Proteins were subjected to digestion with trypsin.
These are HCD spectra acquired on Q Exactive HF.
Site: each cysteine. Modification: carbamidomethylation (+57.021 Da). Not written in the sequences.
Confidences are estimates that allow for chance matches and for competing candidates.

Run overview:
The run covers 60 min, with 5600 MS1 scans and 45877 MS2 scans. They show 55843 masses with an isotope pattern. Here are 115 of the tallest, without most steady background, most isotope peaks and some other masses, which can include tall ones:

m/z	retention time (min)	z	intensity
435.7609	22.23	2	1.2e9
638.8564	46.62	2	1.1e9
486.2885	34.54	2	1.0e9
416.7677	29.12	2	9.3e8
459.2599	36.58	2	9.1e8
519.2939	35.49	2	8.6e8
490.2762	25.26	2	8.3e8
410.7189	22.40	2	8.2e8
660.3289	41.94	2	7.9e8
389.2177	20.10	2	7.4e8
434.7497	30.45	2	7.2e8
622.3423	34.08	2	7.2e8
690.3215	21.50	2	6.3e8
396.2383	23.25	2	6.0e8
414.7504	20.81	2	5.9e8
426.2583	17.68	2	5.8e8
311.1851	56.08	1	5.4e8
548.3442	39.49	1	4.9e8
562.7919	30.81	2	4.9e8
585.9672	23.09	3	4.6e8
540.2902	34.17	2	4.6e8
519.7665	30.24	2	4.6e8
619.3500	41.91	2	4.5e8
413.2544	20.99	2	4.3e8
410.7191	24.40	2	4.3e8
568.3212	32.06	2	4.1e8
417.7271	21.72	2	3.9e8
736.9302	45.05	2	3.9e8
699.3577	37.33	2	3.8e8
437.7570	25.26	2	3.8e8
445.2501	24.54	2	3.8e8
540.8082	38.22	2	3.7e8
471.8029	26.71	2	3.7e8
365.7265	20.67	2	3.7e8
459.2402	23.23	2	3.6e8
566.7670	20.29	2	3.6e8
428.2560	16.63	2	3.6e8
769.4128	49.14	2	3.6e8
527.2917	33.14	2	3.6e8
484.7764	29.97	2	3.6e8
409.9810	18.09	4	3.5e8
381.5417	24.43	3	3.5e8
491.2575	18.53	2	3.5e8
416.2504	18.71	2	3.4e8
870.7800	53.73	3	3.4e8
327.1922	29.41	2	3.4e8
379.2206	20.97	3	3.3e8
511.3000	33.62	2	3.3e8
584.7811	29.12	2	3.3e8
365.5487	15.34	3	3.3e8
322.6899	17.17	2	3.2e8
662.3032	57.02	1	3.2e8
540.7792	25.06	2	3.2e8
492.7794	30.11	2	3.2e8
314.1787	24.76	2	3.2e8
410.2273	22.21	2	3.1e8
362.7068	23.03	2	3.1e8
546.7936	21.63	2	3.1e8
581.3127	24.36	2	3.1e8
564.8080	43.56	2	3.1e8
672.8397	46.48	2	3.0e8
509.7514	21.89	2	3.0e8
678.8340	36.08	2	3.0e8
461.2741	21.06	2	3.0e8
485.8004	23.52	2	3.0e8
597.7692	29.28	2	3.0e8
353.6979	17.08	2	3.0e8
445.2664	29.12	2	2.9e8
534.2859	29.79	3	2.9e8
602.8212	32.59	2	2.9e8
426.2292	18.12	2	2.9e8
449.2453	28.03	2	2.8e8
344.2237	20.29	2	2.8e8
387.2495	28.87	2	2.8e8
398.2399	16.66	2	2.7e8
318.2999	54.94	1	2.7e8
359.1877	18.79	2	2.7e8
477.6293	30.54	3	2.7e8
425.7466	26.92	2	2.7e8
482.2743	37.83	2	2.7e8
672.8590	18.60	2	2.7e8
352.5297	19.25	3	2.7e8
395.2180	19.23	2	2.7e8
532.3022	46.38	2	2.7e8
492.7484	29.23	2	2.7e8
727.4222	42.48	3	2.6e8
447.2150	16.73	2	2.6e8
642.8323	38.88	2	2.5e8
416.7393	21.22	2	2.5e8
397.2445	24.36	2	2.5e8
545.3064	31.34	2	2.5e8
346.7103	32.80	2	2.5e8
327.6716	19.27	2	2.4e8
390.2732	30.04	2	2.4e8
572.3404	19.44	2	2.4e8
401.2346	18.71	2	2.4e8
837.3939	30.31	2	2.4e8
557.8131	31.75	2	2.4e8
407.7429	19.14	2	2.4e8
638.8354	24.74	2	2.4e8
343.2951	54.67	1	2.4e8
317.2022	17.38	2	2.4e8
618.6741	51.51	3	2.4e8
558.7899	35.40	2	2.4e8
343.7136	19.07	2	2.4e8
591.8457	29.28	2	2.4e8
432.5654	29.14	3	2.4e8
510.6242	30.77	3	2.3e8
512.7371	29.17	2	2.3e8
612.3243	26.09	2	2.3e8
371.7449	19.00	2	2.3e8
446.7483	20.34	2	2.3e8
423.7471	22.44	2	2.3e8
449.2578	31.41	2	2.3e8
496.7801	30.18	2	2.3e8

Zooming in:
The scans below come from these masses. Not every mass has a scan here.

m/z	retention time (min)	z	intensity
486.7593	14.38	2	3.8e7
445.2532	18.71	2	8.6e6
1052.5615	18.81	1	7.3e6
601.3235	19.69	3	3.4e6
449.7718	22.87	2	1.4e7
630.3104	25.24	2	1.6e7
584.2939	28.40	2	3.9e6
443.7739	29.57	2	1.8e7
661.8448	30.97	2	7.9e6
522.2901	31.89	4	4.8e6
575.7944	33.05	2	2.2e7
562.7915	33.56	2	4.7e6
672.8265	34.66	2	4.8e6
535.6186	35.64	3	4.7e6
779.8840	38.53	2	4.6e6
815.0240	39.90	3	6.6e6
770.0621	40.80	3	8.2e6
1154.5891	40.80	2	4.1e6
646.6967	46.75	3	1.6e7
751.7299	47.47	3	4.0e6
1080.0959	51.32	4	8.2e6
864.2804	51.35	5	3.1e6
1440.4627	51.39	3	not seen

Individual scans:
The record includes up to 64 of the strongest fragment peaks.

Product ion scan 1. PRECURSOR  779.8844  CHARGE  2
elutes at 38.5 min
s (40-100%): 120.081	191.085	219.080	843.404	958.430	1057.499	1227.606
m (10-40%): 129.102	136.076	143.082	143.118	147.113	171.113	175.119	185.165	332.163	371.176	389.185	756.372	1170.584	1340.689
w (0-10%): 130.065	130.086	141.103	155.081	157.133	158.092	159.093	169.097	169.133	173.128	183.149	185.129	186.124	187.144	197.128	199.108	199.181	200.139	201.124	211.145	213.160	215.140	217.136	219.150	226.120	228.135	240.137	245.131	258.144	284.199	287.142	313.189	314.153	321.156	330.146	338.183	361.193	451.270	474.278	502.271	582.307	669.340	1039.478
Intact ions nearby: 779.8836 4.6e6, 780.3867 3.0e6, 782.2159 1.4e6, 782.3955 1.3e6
Best hit: SMLGIVDSSSMLYR 99%
Peak assignments:
imm Y	136.076
int LG-CO	143.118
y1-NH3	158.092
int LG	171.113
y1	175.119
int IV-CO	185.165
a2	191.085
int IV	213.160
int ML-CO	217.136
b2	219.080
int ML	245.131
int LGI	284.199
b3-H2O	314.153
y2-NH3	321.156
b3	332.163
y2	338.183
a4	361.193
b4-H2O	371.176
b4	389.185
y3	451.270
a5	474.278
b5	502.271
y4	582.307
y5	669.340
y6	756.372
y7	843.404
y8	958.430
y9	1057.499
y10	1170.584
y11	1227.606
y12	1340.689

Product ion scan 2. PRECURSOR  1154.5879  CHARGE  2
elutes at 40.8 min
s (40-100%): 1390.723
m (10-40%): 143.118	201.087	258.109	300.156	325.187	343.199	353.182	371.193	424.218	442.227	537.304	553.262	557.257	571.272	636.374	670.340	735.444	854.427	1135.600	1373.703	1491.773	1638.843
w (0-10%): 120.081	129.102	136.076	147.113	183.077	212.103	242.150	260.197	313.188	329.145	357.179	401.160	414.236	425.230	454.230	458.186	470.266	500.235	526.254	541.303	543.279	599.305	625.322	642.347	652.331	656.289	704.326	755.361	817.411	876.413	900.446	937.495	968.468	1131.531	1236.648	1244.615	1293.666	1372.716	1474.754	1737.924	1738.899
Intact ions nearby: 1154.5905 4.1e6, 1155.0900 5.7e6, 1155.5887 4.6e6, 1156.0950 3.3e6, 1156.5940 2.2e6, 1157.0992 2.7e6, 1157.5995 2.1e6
Best hit: EAGIAEVFTPGTPTSDVVNYIK 99%
Peak assignments:
imm F	120.081
y1-H2O	129.102
imm Y	136.076
y1	147.113
b2-H2O	183.077
b2	201.087
int AGI	242.150
b3	258.109
y2	260.197
int AEV	300.156
int VVN	313.188
a4	343.199
b4-H2O	353.182
int TPGT	357.179
b4	371.193
a5	414.236
b5-H2O	424.218
b5	442.227
int PGTPT	454.230
int PTSDV	500.235
y4	537.304
a6	543.279
b6-H2O	553.262
b6	571.272
int PTSDVV	599.305
y5	636.374
a7	642.347
b7-H2O	652.331
b7	670.340
y6	735.444
b8	817.411
b9-H2O	900.446
y8	937.495
y10	1135.600
y11	1236.648
y12	1293.666
y13-H2O	1372.716
y13-NH3	1373.703
y13	1390.723
y14-NH3	1474.754
y14	1491.773
y15	1638.843

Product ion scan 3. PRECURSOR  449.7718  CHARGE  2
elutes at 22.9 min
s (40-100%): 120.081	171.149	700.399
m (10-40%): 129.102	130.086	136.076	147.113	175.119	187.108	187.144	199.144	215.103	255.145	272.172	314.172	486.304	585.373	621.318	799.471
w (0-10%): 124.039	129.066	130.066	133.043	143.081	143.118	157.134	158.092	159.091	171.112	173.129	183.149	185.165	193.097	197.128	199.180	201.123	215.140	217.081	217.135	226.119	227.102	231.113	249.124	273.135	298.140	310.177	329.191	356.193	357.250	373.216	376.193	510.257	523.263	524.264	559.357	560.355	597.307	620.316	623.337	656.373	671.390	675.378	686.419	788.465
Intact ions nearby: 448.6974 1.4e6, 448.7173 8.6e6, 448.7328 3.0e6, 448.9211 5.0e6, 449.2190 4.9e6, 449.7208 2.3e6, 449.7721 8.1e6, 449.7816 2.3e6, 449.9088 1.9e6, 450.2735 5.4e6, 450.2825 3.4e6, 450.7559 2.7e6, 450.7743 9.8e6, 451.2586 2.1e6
Best hit: VVDVLTPR 99%
Peak assignments:
y1-NH3	158.092
a2	171.149
y1	175.119
int VD-CO	187.108
int LT-CO	187.144
int LT-H2O	197.128
b2	199.144
int VD	215.103
int LT	215.140
y2-NH3	255.145
y2	272.172
b3	314.172
y3-NH3	356.193
y3	373.216
y4	486.304
y5	585.373
y6	700.399
y7	799.471

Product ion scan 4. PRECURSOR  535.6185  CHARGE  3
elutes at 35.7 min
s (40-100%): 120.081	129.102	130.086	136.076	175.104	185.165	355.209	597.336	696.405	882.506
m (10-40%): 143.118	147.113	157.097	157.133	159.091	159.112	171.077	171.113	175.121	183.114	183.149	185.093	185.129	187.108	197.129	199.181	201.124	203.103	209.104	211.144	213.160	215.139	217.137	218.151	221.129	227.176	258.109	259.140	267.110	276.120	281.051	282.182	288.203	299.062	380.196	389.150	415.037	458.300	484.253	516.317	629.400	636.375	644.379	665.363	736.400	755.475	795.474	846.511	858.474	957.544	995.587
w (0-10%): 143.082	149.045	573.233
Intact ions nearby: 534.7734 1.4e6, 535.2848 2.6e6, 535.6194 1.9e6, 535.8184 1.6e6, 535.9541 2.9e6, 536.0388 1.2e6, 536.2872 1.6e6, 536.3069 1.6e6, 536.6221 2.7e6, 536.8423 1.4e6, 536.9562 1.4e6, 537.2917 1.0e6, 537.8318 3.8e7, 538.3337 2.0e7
Best hit: TTTSSMISVVLEHAK selected as M+1 99%
Peak assignments:
y1-H2O	129.102
y1-NH3	130.086
y1	147.113
b2-H2O	185.093
y2-NH3	201.124
b2	203.103
y2	218.151
int TSS-H2O	258.109
int TSS	276.120
y3	355.209
int LEH	380.196
y4	484.253
y5	597.336
y6	696.405
y7	795.474
y8	882.506
y9	995.587

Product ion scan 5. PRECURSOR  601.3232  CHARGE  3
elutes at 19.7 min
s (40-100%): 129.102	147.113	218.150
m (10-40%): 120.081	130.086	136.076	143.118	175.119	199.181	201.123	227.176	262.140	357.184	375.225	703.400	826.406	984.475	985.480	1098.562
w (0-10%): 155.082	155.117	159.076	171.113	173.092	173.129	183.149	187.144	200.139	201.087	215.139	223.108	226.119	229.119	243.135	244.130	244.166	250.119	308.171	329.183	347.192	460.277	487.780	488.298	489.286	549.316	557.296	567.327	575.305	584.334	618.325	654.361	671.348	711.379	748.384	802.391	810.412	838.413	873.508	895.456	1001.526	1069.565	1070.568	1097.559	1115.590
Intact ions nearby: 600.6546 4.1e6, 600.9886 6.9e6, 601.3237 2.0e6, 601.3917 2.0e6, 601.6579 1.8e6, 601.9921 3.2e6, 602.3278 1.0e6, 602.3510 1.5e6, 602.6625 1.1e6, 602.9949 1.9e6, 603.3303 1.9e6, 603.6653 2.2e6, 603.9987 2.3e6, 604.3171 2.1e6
Best hit: EARPISGDTGLKDIEAK selected as M+2 99%
Peak assignments:
y1-H2O	129.102
y1-NH3	130.086
int GL-CO	143.118
y1	147.113
int TG	159.076
int GL	171.113
a2	173.092
y2-H2O	200.139
b2	201.087
y2-NH3	201.123
int IE-CO	215.139
y2	218.150
int DI	229.119
int IE	243.135
int KD	244.130
y3-H2O	329.183
y3	347.192
y4	460.277
y9²⁺	487.780
b5-H2O	549.316
y5-H2O	557.296
b5	567.327
y5	575.305
b6	654.361
y6	703.400
b7	711.379
b8	826.406
y8	873.508
b10	984.475
b10+i	985.480
a11	1069.565
a11+i	1070.568
b11	1097.559
b11+i	1098.562

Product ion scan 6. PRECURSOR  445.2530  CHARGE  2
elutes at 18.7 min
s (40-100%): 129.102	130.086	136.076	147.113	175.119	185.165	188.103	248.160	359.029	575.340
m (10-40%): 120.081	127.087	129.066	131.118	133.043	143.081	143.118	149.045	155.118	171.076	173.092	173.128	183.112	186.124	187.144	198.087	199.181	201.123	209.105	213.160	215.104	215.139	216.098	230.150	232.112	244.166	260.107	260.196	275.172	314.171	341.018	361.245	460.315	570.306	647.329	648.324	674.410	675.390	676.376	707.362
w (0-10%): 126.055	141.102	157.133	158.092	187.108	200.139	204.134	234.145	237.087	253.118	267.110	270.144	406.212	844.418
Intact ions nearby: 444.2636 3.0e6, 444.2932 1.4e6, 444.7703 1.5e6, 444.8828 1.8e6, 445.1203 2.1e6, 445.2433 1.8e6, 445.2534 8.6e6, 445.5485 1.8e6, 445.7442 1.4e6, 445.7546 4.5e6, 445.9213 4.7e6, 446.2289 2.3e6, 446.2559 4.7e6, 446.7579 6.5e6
Best hit: NTVDVLTK 95%
Peak assignments:
y1-H2O	129.102
y1-NH3	130.086
y1	147.113
a2	188.103
b2-H2O	198.087
b2	216.098
y2-H2O	230.150
y2	248.160
int VDV	314.171
y3	361.245
y4	460.315
y5	575.340
y6	674.410

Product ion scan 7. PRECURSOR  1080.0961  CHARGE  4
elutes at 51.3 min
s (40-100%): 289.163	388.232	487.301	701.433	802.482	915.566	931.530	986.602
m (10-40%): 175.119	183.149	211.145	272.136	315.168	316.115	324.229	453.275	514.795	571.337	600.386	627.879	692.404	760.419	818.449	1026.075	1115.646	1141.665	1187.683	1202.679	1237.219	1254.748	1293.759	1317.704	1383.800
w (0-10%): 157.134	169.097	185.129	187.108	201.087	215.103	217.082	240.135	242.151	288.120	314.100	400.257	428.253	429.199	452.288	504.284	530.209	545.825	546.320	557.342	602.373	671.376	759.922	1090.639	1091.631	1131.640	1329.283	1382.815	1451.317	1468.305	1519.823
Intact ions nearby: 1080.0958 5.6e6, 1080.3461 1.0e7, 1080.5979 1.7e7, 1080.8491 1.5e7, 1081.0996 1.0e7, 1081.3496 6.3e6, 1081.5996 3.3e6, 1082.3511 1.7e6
Best hit: ISNLKDFLPILEPAAQSGRPLLVIAEDVDSEALTTLVVNR 99%
Peak assignments:
int IA-CO	157.134
int PA	169.097
y1	175.119
int LP-CO	183.149
int IA	185.129
int DV-CO	187.108
int AE	201.087
int LP	211.145
int DV	215.103
int SE	217.082
int PAA	240.135
y2-NH3	272.136
int SEA	288.120
y2	289.163
b3	315.168
int AED	316.115
int LPI	324.229
y3	388.232
a4	400.257
b4	428.253
int IAED	429.199
int PILE	453.275
y4	487.301
int LKDF	504.284
b9²⁺	514.795
b10²⁺	571.337
y5	600.386
b11²⁺	627.879
b6	671.376
b12²⁺	692.404
y6	701.433
y7	802.482
b7	818.449
y8	915.566
b8	931.530
y9	986.602
b19²⁺	1026.075
y10	1115.646
b10	1141.665
b22²⁺	1187.683
y11	1202.679
b23²⁺	1237.219
b11	1254.748
b24²⁺	1293.759
y12	1317.704
b25²⁺	1329.283
b12	1383.800
b27²⁺	1451.317

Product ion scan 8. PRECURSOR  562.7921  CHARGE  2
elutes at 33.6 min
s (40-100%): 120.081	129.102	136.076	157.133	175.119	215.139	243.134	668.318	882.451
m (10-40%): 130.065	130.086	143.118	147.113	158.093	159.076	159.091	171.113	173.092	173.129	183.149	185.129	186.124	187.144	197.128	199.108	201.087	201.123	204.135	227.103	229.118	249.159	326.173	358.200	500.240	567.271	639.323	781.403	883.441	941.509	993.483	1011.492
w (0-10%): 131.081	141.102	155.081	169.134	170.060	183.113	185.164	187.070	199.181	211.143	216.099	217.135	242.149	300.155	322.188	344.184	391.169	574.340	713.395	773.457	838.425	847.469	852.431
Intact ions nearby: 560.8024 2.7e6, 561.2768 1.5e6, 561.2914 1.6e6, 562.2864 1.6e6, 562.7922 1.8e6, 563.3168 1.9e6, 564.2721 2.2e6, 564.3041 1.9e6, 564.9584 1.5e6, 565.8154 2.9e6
Best hit: IETITNMFR 99%
Peak assignments:
imm F	120.081
y1-NH3	158.093
y1	175.119
a2	215.139
int TN	216.099
b2	243.134
y2	322.188
b3-H2O	326.173
b3	344.184
y4	567.271
y5	668.318
y6	781.403
y7	882.451
y8-H2O	993.483
y8	1011.492

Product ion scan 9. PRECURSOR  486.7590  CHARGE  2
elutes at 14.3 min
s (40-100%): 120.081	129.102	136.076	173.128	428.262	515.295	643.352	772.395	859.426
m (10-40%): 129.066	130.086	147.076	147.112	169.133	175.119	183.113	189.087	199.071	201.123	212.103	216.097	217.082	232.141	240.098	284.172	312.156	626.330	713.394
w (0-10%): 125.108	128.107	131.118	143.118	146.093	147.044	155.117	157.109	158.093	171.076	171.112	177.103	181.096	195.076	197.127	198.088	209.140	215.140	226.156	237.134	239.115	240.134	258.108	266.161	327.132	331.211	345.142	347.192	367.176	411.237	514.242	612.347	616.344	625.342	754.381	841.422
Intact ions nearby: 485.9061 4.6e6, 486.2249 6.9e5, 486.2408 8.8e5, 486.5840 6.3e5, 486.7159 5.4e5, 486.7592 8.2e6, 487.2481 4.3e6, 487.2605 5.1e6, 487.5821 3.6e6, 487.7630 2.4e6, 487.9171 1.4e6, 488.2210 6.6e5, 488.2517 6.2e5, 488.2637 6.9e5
Best hit: LSEQSPVGR 99%
Peak assignments:
y1-H2O	157.109
y1-NH3	158.093
int PV-CO	169.133
a2	173.128
y1	175.119
b2-H2O	183.113
int SE-CO	189.087
int PV	197.127
int QS-H2O	198.088
int SE-H2O	199.071
b2	201.123
int QS	216.097
int SE	217.082
y2	232.141
int EQ-H2O	240.098
int EQ	258.108
b3-H2O	312.156
int SEQ-H2O	327.132
y3	331.211
int SEQ	345.142
y4-NH3	411.237
y4	428.262
y5	515.295
y6-H2O	625.342
y6-NH3	626.330
y6	643.352
y7-H2O	754.381
y7	772.395
y8-H2O	841.422
y8	859.426

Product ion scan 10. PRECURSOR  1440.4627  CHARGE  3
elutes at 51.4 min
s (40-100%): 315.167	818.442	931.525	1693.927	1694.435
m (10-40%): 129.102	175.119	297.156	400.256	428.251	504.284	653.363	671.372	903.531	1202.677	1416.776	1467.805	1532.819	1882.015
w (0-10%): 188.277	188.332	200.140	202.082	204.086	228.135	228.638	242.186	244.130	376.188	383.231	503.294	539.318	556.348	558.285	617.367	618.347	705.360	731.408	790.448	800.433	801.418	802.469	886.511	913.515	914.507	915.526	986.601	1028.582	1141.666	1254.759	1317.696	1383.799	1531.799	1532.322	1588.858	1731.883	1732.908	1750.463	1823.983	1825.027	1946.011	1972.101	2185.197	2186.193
Best hit: ISNLKDFLPILEPAAQSGRPLLVIAEDVDSEALTTLVVNR selected as M+2 90%
Peak assignments:
y1	175.119
int NL-CO	200.140
int SN	202.082
int NL	228.135
int LK	242.186
int KD	244.130
b3-H2O	297.156
b3	315.167
int DFL	376.188
a4	400.256
b4	428.251
int LKDF	504.284
b5-NH3	539.318
b5	556.348
b6-H2O	653.363
b6	671.372
a7	790.448
b7-H2O	800.433
b7-NH3	801.418
y7	802.469
b7	818.442
a8	903.531
b8-H2O	913.515
b8-NH3	914.507
b8	931.525
y9	986.601
b9	1028.582
b10	1141.666
y11	1202.677
b11	1254.759
y12	1317.696
b12	1383.799
y13	1416.776
y28²⁺	1467.805
y14	1531.799
y29²⁺	1532.322
y29²⁺+i	1532.819
y30²⁺	1588.858
y32²⁺	1693.927
y32²⁺+i	1694.435
y16	1731.883
y33²⁺	1750.463
y34²⁺	1823.983

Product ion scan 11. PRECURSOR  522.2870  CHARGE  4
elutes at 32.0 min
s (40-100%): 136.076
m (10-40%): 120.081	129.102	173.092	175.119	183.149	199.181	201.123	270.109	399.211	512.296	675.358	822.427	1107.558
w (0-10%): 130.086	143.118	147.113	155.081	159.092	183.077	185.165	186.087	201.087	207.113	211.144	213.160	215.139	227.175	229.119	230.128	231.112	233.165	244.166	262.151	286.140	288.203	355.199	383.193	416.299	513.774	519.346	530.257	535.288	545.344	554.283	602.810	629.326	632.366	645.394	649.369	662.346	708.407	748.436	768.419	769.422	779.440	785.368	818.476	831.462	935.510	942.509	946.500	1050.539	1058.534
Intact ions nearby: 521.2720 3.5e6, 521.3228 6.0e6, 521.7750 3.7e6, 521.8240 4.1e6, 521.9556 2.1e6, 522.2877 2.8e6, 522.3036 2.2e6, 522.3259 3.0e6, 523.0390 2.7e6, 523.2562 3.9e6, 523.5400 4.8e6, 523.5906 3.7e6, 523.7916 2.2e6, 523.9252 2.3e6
Best hit: ILPISDKYVDYAYEIKR 90%
Peak assignments:
imm Y	136.076
y1	175.119
a2	199.181
b2	227.175
y3	416.299
y4	545.344
y5	708.407
y6	779.440
y7	942.509
Probable co-eluting peptide: EAYPGDIFYLHSR/3 at m/z 523.26, with b2 201.087, y2 262.151, y3 399.211, y4 512.296, y5 675.358, y6 822.427, y7 935.510, y8 1050.539, y9 1107.558

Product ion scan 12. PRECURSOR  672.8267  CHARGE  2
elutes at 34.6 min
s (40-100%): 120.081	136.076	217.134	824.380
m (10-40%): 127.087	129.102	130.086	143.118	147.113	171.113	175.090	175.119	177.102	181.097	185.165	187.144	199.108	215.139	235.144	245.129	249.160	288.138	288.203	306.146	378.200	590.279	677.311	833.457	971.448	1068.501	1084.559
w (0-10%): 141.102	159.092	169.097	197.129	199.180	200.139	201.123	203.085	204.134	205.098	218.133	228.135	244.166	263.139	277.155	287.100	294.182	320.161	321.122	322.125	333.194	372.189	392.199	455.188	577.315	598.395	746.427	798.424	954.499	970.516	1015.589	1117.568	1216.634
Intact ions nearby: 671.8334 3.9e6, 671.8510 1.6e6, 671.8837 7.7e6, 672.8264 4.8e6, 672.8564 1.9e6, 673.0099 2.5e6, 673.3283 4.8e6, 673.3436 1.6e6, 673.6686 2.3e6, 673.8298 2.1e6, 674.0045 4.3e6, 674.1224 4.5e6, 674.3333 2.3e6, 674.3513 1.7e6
Best hit: LYPFFSPDSSGK 99%
Peak assignments:
imm F	120.081
y1-H2O	129.102
y1-NH3	130.086
imm Y	136.076
y1	147.113
y2	204.134
a2	249.160
b2	277.155
y4	378.200
int PFF	392.199
y6	590.279
y7	677.311
y8	824.380
y9	971.448
y10	1068.501

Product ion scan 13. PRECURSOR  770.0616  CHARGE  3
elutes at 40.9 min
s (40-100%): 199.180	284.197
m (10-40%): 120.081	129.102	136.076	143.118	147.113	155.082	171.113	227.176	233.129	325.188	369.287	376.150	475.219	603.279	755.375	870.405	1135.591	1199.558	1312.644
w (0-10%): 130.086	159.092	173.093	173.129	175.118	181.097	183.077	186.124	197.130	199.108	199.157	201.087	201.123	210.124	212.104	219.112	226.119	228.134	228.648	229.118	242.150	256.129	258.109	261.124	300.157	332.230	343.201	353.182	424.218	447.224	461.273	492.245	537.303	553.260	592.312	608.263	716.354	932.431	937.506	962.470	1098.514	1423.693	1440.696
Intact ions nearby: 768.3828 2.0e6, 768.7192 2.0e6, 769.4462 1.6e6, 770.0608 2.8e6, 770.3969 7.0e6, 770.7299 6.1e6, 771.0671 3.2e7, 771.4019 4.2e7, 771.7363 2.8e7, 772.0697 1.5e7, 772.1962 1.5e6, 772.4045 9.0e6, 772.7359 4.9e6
The same neutral mass as scan 2, in a different charge state and at about the same time. Recurring here: that scan's b2, b3, y1, y4, y8 and y10.
Best hit: EAGIAEVFTPGTPTSDVVNYIK 90%
Peak assignments:
imm F	120.081
y1-H2O	129.102
y1-NH3	130.086
imm Y	136.076
y1	147.113
a2	173.093
b2-H2O	183.077
b2	201.087
b3	258.109
b4-H2O	353.182
b5-H2O	424.218
y4	537.303
b6-H2O	553.260
y8	937.506
y10	1135.591
b15-H2O	1440.696

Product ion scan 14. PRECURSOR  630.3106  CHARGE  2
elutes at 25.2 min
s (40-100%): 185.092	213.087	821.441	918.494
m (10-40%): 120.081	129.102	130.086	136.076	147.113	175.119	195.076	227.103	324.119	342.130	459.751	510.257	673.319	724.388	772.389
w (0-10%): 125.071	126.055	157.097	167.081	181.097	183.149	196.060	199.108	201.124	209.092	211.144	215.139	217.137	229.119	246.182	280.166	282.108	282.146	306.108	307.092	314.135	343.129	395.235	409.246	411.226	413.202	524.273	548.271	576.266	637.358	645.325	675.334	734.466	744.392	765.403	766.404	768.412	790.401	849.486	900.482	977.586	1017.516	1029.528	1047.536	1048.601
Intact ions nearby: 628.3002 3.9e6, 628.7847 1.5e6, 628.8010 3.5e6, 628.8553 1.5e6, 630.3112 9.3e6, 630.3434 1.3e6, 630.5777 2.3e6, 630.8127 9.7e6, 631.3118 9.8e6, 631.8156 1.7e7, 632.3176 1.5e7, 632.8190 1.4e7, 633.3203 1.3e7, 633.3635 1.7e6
Best hit: DPEPPSIDYVK 99%
Peak assignments:
y1-H2O	129.102
y1-NH3	130.086
imm Y	136.076
y1	147.113
a2	185.092
b2-H2O	195.076
int PE-CO	199.108
int SI	201.124
int PE-H2O	209.092
b2	213.087
int PE	227.103
int ID	229.119
y2	246.182
int PPS	282.146
a3	314.135
b3-H2O	324.119
b3	342.130
y3	409.246
y7²⁺	411.226
int PSID	413.202
y8²⁺	459.751
int PPSID	510.257
y4	524.273
int PSIDY	576.266
y5	637.358
int PPSIDY	673.319
int PSIDYV	675.334
y6	724.388
y7	821.441
y8-H2O	900.482
y8	918.494
y9-H2O	1029.528
y9	1047.536

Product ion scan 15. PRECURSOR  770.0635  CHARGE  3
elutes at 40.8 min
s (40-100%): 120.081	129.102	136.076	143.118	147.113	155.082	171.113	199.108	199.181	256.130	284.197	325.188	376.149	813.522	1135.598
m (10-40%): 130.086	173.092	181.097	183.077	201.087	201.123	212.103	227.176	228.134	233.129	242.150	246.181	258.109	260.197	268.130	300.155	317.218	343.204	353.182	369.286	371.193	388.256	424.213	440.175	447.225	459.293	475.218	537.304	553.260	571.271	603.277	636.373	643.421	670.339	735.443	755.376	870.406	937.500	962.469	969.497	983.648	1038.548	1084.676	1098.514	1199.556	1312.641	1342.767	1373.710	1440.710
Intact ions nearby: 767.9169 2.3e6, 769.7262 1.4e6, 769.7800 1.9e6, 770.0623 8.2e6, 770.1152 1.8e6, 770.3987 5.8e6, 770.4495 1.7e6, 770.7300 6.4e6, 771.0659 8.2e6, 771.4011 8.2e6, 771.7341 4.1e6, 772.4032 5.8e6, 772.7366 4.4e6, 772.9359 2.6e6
The same precursor as scan 13 and at about the same time. Shared peaks include scan 13's b2, b3, y1, y4, y8 and y10.
Best hit: EAGIAEVFTPGTPTSDVVNYIK 99%
Peak assignments:
imm F	120.081
y1-H2O	129.102
y1-NH3	130.086
imm Y	136.076
y1	147.113
a2	173.092
b2-H2O	183.077
b2	201.087
int AGI	242.150
int TPG	256.130
b3	258.109
y2	260.197
int AEV	300.155
b4-H2O	353.182
b4	371.193
int AEVF	447.225
y4	537.304
b6-H2O	553.260
b6	571.271
y5	636.373
b7	670.339
y6	735.443
y8	937.500
y18²⁺	969.497
y9	1038.548
y10	1135.598
b15-H2O	1440.710

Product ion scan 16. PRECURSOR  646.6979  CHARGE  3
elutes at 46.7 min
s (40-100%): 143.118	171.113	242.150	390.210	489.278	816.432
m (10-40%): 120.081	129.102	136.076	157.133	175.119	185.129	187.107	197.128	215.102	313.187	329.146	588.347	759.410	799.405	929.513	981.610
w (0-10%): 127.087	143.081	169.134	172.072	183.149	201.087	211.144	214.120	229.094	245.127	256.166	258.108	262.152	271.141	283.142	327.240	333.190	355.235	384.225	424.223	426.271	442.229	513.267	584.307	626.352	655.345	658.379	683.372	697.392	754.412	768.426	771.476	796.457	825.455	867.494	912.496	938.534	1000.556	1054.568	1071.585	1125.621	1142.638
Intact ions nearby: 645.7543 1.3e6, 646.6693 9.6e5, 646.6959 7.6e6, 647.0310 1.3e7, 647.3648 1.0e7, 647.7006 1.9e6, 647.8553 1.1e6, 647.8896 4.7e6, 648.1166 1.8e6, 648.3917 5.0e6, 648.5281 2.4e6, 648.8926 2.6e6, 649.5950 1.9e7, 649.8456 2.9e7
Best hit: QVIGVEGALFKSFWTKK 60%
Peak assignments:
imm F	120.081
y1-H2O	129.102
y6-NH3²⁺	390.210
b6	626.352
b7	683.372
b8	754.412
b9	867.494
y8-NH3	1054.568
y8	1071.585
b11-NH3	1125.621

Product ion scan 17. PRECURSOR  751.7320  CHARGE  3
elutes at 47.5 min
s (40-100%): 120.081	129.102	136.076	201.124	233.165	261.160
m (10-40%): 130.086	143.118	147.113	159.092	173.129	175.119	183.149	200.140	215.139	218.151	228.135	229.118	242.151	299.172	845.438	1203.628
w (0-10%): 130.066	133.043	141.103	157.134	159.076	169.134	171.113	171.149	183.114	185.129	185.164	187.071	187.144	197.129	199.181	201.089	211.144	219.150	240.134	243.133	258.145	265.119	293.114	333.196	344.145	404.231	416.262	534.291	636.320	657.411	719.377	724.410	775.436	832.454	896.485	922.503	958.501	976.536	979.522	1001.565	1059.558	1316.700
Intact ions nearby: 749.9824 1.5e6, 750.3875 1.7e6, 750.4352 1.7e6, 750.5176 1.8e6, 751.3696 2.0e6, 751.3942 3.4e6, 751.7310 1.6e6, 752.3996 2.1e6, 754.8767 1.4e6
Best hit: IFVTGVN(+0.98)GFIGSHFLEMALAK selected as M+1 90%
Peak assignments:
imm F	120.081
y1-H2O	129.102
y1-NH3	130.086
y1	147.113
y2-H2O	200.140
y2-NH3	201.124
y2	218.151
a2	233.165
int VTG-H2O	240.134
int VTG	258.145
b2	261.160
y7	775.436
y8	922.503
y9	1059.558
y11	1203.628
y12	1316.700

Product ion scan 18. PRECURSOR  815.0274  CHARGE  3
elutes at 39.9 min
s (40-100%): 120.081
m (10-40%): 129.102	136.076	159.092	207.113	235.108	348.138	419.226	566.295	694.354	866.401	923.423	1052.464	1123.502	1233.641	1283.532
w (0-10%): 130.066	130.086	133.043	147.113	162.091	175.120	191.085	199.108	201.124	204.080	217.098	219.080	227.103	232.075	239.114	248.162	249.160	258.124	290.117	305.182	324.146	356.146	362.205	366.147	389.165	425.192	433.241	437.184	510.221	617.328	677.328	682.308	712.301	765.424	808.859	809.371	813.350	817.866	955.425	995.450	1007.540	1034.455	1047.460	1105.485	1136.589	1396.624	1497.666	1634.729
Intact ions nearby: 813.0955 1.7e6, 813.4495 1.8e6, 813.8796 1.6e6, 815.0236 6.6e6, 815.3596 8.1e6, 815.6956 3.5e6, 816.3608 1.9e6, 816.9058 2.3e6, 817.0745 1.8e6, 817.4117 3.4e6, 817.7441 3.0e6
Best hit: FAM(+15.99)AWWHTLCAEGGDQFGGGTK 99%
Peak assignments:
imm F	120.081
y1-H2O	129.102
y1-NH3	130.086
imm C(cam)	133.043
y1	147.113
imm W	159.092
int AM(+15.99)-CO	191.085
int CA-CO	204.080
int AM(+15.99)	219.080
int CA	232.075
int HT	239.114
y2	248.162
int AW	258.124
int AM(+15.99)A	290.117
y3	305.182
int WH	324.146
b3-H2O	348.138
y4	362.205
b3	366.147
y5	419.226
y9-NH3²⁺	425.192
b4	437.184
y6	566.295
y7-NH3	677.328
y7	694.354
y16-H2O²⁺	808.859
y8	809.371
y16²⁺	817.866
y9	866.401
y10	923.423
y11-H2O	1034.455
b8	1047.460
y11	1052.464
y12-H2O	1105.485
y12	1123.502
y13	1283.532
y14	1396.624
y15	1497.666
y16	1634.729
Probable co-eluting peptide: SFYPEEISSMVLTK/2 at m/z 815.91, with b2 235.108, y7 765.424, y9 1007.540, y10 1136.589, y11 1233.641

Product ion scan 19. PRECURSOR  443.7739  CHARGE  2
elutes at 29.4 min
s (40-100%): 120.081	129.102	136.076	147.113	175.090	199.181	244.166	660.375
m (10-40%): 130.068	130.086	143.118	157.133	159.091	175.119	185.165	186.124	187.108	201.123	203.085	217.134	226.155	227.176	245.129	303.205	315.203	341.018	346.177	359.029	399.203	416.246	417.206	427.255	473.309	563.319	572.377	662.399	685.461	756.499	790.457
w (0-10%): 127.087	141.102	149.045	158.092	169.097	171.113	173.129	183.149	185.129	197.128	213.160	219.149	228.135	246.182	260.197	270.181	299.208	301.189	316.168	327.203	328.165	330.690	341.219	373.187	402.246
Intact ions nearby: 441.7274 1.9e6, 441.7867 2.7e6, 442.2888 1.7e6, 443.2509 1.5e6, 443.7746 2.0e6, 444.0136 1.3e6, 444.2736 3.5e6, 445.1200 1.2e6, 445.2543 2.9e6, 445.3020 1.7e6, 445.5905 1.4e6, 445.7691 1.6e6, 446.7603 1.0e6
Best hit: LLPFTAPK 95%
Peak assignments:
imm F	120.081
y1-H2O	129.102
y1-NH3	130.086
y1	147.113
a2	199.181
y2-H2O	226.155
b2	227.176
y2	244.166
y3	315.203
int PFT-H2O	328.165
y6²⁺	330.690
int PFT	346.177
y4	416.246
y5	563.319
y6	660.375

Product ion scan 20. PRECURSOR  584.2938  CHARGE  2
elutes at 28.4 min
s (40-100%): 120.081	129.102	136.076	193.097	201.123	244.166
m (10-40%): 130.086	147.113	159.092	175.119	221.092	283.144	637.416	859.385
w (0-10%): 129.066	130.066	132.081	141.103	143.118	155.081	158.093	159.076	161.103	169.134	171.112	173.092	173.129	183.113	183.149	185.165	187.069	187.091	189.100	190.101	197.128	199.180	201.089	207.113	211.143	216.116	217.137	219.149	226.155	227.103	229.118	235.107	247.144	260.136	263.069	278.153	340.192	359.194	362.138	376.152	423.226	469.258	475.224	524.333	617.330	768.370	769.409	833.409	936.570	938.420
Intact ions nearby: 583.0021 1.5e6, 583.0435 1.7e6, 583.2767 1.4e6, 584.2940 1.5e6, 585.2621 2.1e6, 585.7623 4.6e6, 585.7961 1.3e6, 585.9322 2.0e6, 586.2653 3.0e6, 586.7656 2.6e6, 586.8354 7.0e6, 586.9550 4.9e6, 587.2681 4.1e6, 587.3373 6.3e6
Best hit: GYIDM(+15.99)VIDPK selected as M+1 99%
Peak assignments:
y1-H2O	129.102
y1-NH3	130.086
imm Y	136.076
y1	147.113
a2	193.097
b2	221.092
y2-H2O	226.155
y2	244.166
y3	359.194
int DM(+15.99)V	362.138
int IDM(+15.99)	376.152
int IDM(+15.99)V	475.224
y7-CH4SO	769.409
y7	833.409

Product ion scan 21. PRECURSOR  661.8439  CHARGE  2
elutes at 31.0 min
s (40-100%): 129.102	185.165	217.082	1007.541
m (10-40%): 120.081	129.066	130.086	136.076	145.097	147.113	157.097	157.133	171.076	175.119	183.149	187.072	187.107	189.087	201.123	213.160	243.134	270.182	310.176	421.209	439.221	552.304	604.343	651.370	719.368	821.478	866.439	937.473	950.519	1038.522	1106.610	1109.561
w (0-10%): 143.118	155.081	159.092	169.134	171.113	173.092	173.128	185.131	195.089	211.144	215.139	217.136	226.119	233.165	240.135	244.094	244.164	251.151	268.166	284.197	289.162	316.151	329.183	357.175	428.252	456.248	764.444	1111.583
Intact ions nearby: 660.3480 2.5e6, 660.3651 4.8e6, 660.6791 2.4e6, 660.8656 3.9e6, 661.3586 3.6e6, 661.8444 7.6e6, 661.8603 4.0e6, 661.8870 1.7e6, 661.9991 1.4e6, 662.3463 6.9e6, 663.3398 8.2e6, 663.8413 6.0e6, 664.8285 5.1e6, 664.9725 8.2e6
Best hit: TDVGEGLVLEYK 99%
Peak assignments:
y1-H2O	129.102
y1-NH3	130.086
imm Y	136.076
int GL-CO	143.118
y1	147.113
int VG	157.097
int GL	171.113
int LV-CO	185.165
int GE	187.072
a2	189.087
int LV	213.160
int LE-CO	215.139
b2	217.082
int LE	243.134
int GEG	244.094
int GLV	270.182
y2	310.176
b3	316.151
int GEGL	357.175
y3-H2O	421.209
y3	439.221
y4	552.304
y5	651.370
y7	821.478
y8	950.519
y9	1007.541
y10	1106.610

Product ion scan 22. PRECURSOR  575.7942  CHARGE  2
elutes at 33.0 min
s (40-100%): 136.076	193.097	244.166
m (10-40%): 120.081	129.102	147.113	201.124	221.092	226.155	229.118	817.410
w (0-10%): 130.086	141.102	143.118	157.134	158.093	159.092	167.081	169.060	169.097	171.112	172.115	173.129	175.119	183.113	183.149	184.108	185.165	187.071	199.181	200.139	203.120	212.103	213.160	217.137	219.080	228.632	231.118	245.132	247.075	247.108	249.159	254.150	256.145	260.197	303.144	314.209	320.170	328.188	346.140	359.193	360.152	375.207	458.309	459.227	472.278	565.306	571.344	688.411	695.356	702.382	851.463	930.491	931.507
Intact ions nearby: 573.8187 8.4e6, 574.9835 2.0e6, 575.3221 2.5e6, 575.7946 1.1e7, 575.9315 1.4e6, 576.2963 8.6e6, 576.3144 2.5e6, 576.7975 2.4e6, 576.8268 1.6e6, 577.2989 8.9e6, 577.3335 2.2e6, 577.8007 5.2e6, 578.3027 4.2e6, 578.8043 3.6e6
Best hit: GYIDMVIDPK 99%
Peak assignments:
y1-H2O	129.102
y1-NH3	130.086
imm Y	136.076
y1	147.113
int VI-CO	185.165
a2	193.097
int ID-CO	201.124
int MV-CO	203.120
int VI	213.160
int DM-CO	219.080
b2	221.092
y2-H2O	226.155
int ID	229.118
int MV	231.118
y2	244.166
int DM	247.075
int VID	328.188
int DMV	346.140
y3	359.193
int IDMV	459.227
y4	472.278
y5	571.344
y6	702.382
y7	817.410
y8	930.491

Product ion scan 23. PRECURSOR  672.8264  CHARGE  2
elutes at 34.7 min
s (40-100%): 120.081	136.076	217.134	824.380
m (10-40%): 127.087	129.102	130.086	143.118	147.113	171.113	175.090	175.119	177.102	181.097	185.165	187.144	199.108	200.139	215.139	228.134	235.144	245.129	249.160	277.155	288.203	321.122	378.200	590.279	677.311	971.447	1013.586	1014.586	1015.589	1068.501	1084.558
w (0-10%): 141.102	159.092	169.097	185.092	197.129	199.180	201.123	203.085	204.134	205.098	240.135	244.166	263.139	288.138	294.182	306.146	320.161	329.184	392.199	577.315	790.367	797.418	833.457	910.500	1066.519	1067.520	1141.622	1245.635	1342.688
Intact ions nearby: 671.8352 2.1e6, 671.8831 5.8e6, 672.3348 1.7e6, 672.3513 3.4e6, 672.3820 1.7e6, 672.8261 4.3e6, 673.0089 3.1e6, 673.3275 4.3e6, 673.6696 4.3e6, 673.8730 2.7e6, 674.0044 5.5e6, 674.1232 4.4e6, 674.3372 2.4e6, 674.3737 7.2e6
The same precursor as scan 12 and at about the same time. The peaks in common include scan 12's y1, y2, y4, y6, y7, y8, y9 and y10.
Best hit: LYPFFSPDSSGK 99%
Peak assignments:
imm F	120.081
y1-H2O	129.102
y1-NH3	130.086
imm Y	136.076
y1	147.113
y2	204.134
a2	249.160
b2	277.155
y4	378.200
int PFF	392.199
y6	590.279
y7	677.311
y8	824.380
y9	971.447
y10	1068.501

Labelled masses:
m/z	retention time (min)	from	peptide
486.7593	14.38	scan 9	LSEQSPVGR
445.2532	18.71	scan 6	NTVDVLTK
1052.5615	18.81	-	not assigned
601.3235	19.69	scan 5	EARPISGDTGLKDIEAK selected as M+2
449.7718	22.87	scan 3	VVDVLTPR
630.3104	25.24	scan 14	DPEPPSIDYVK
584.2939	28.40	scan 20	GYIDM(+15.99)VIDPK selected as M+1
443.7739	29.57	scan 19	LLPFTAPK
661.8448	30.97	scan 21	TDVGEGLVLEYK
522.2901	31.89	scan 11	ILPISDKYVDYAYEIKR
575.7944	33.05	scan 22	GYIDMVIDPK
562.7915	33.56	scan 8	IETITNMFR
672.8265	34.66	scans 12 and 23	LYPFFSPDSSGK
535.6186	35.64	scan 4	TTTSSMISVVLEHAK selected as M+1
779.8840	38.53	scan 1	SMLGIVDSSSMLYR
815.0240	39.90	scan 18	FAM(+15.99)AWWHTLCAEGGDQFGGGTK
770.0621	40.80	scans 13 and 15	EAGIAEVFTPGTPTSDVVNYIK
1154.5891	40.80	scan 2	EAGIAEVFTPGTPTSDVVNYIK
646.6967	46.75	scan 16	QVIGVEGALFKSFWTKK (uncertain)
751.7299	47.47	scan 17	IFVTGVN(+0.98)GFIGSHFLEMALAK selected as M+1
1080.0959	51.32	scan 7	ISNLKDFLPILEPAAQSGRPLLVIAEDVDSEALTTLVVNR
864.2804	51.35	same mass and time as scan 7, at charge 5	ISNLKDFLPILEPAAQSGRPLLVIAEDVDSEALTTLVVNR
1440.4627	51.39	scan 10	ISNLKDFLPILEPAAQSGRPLLVIAEDVDSEALTTLVVNR selected as M+2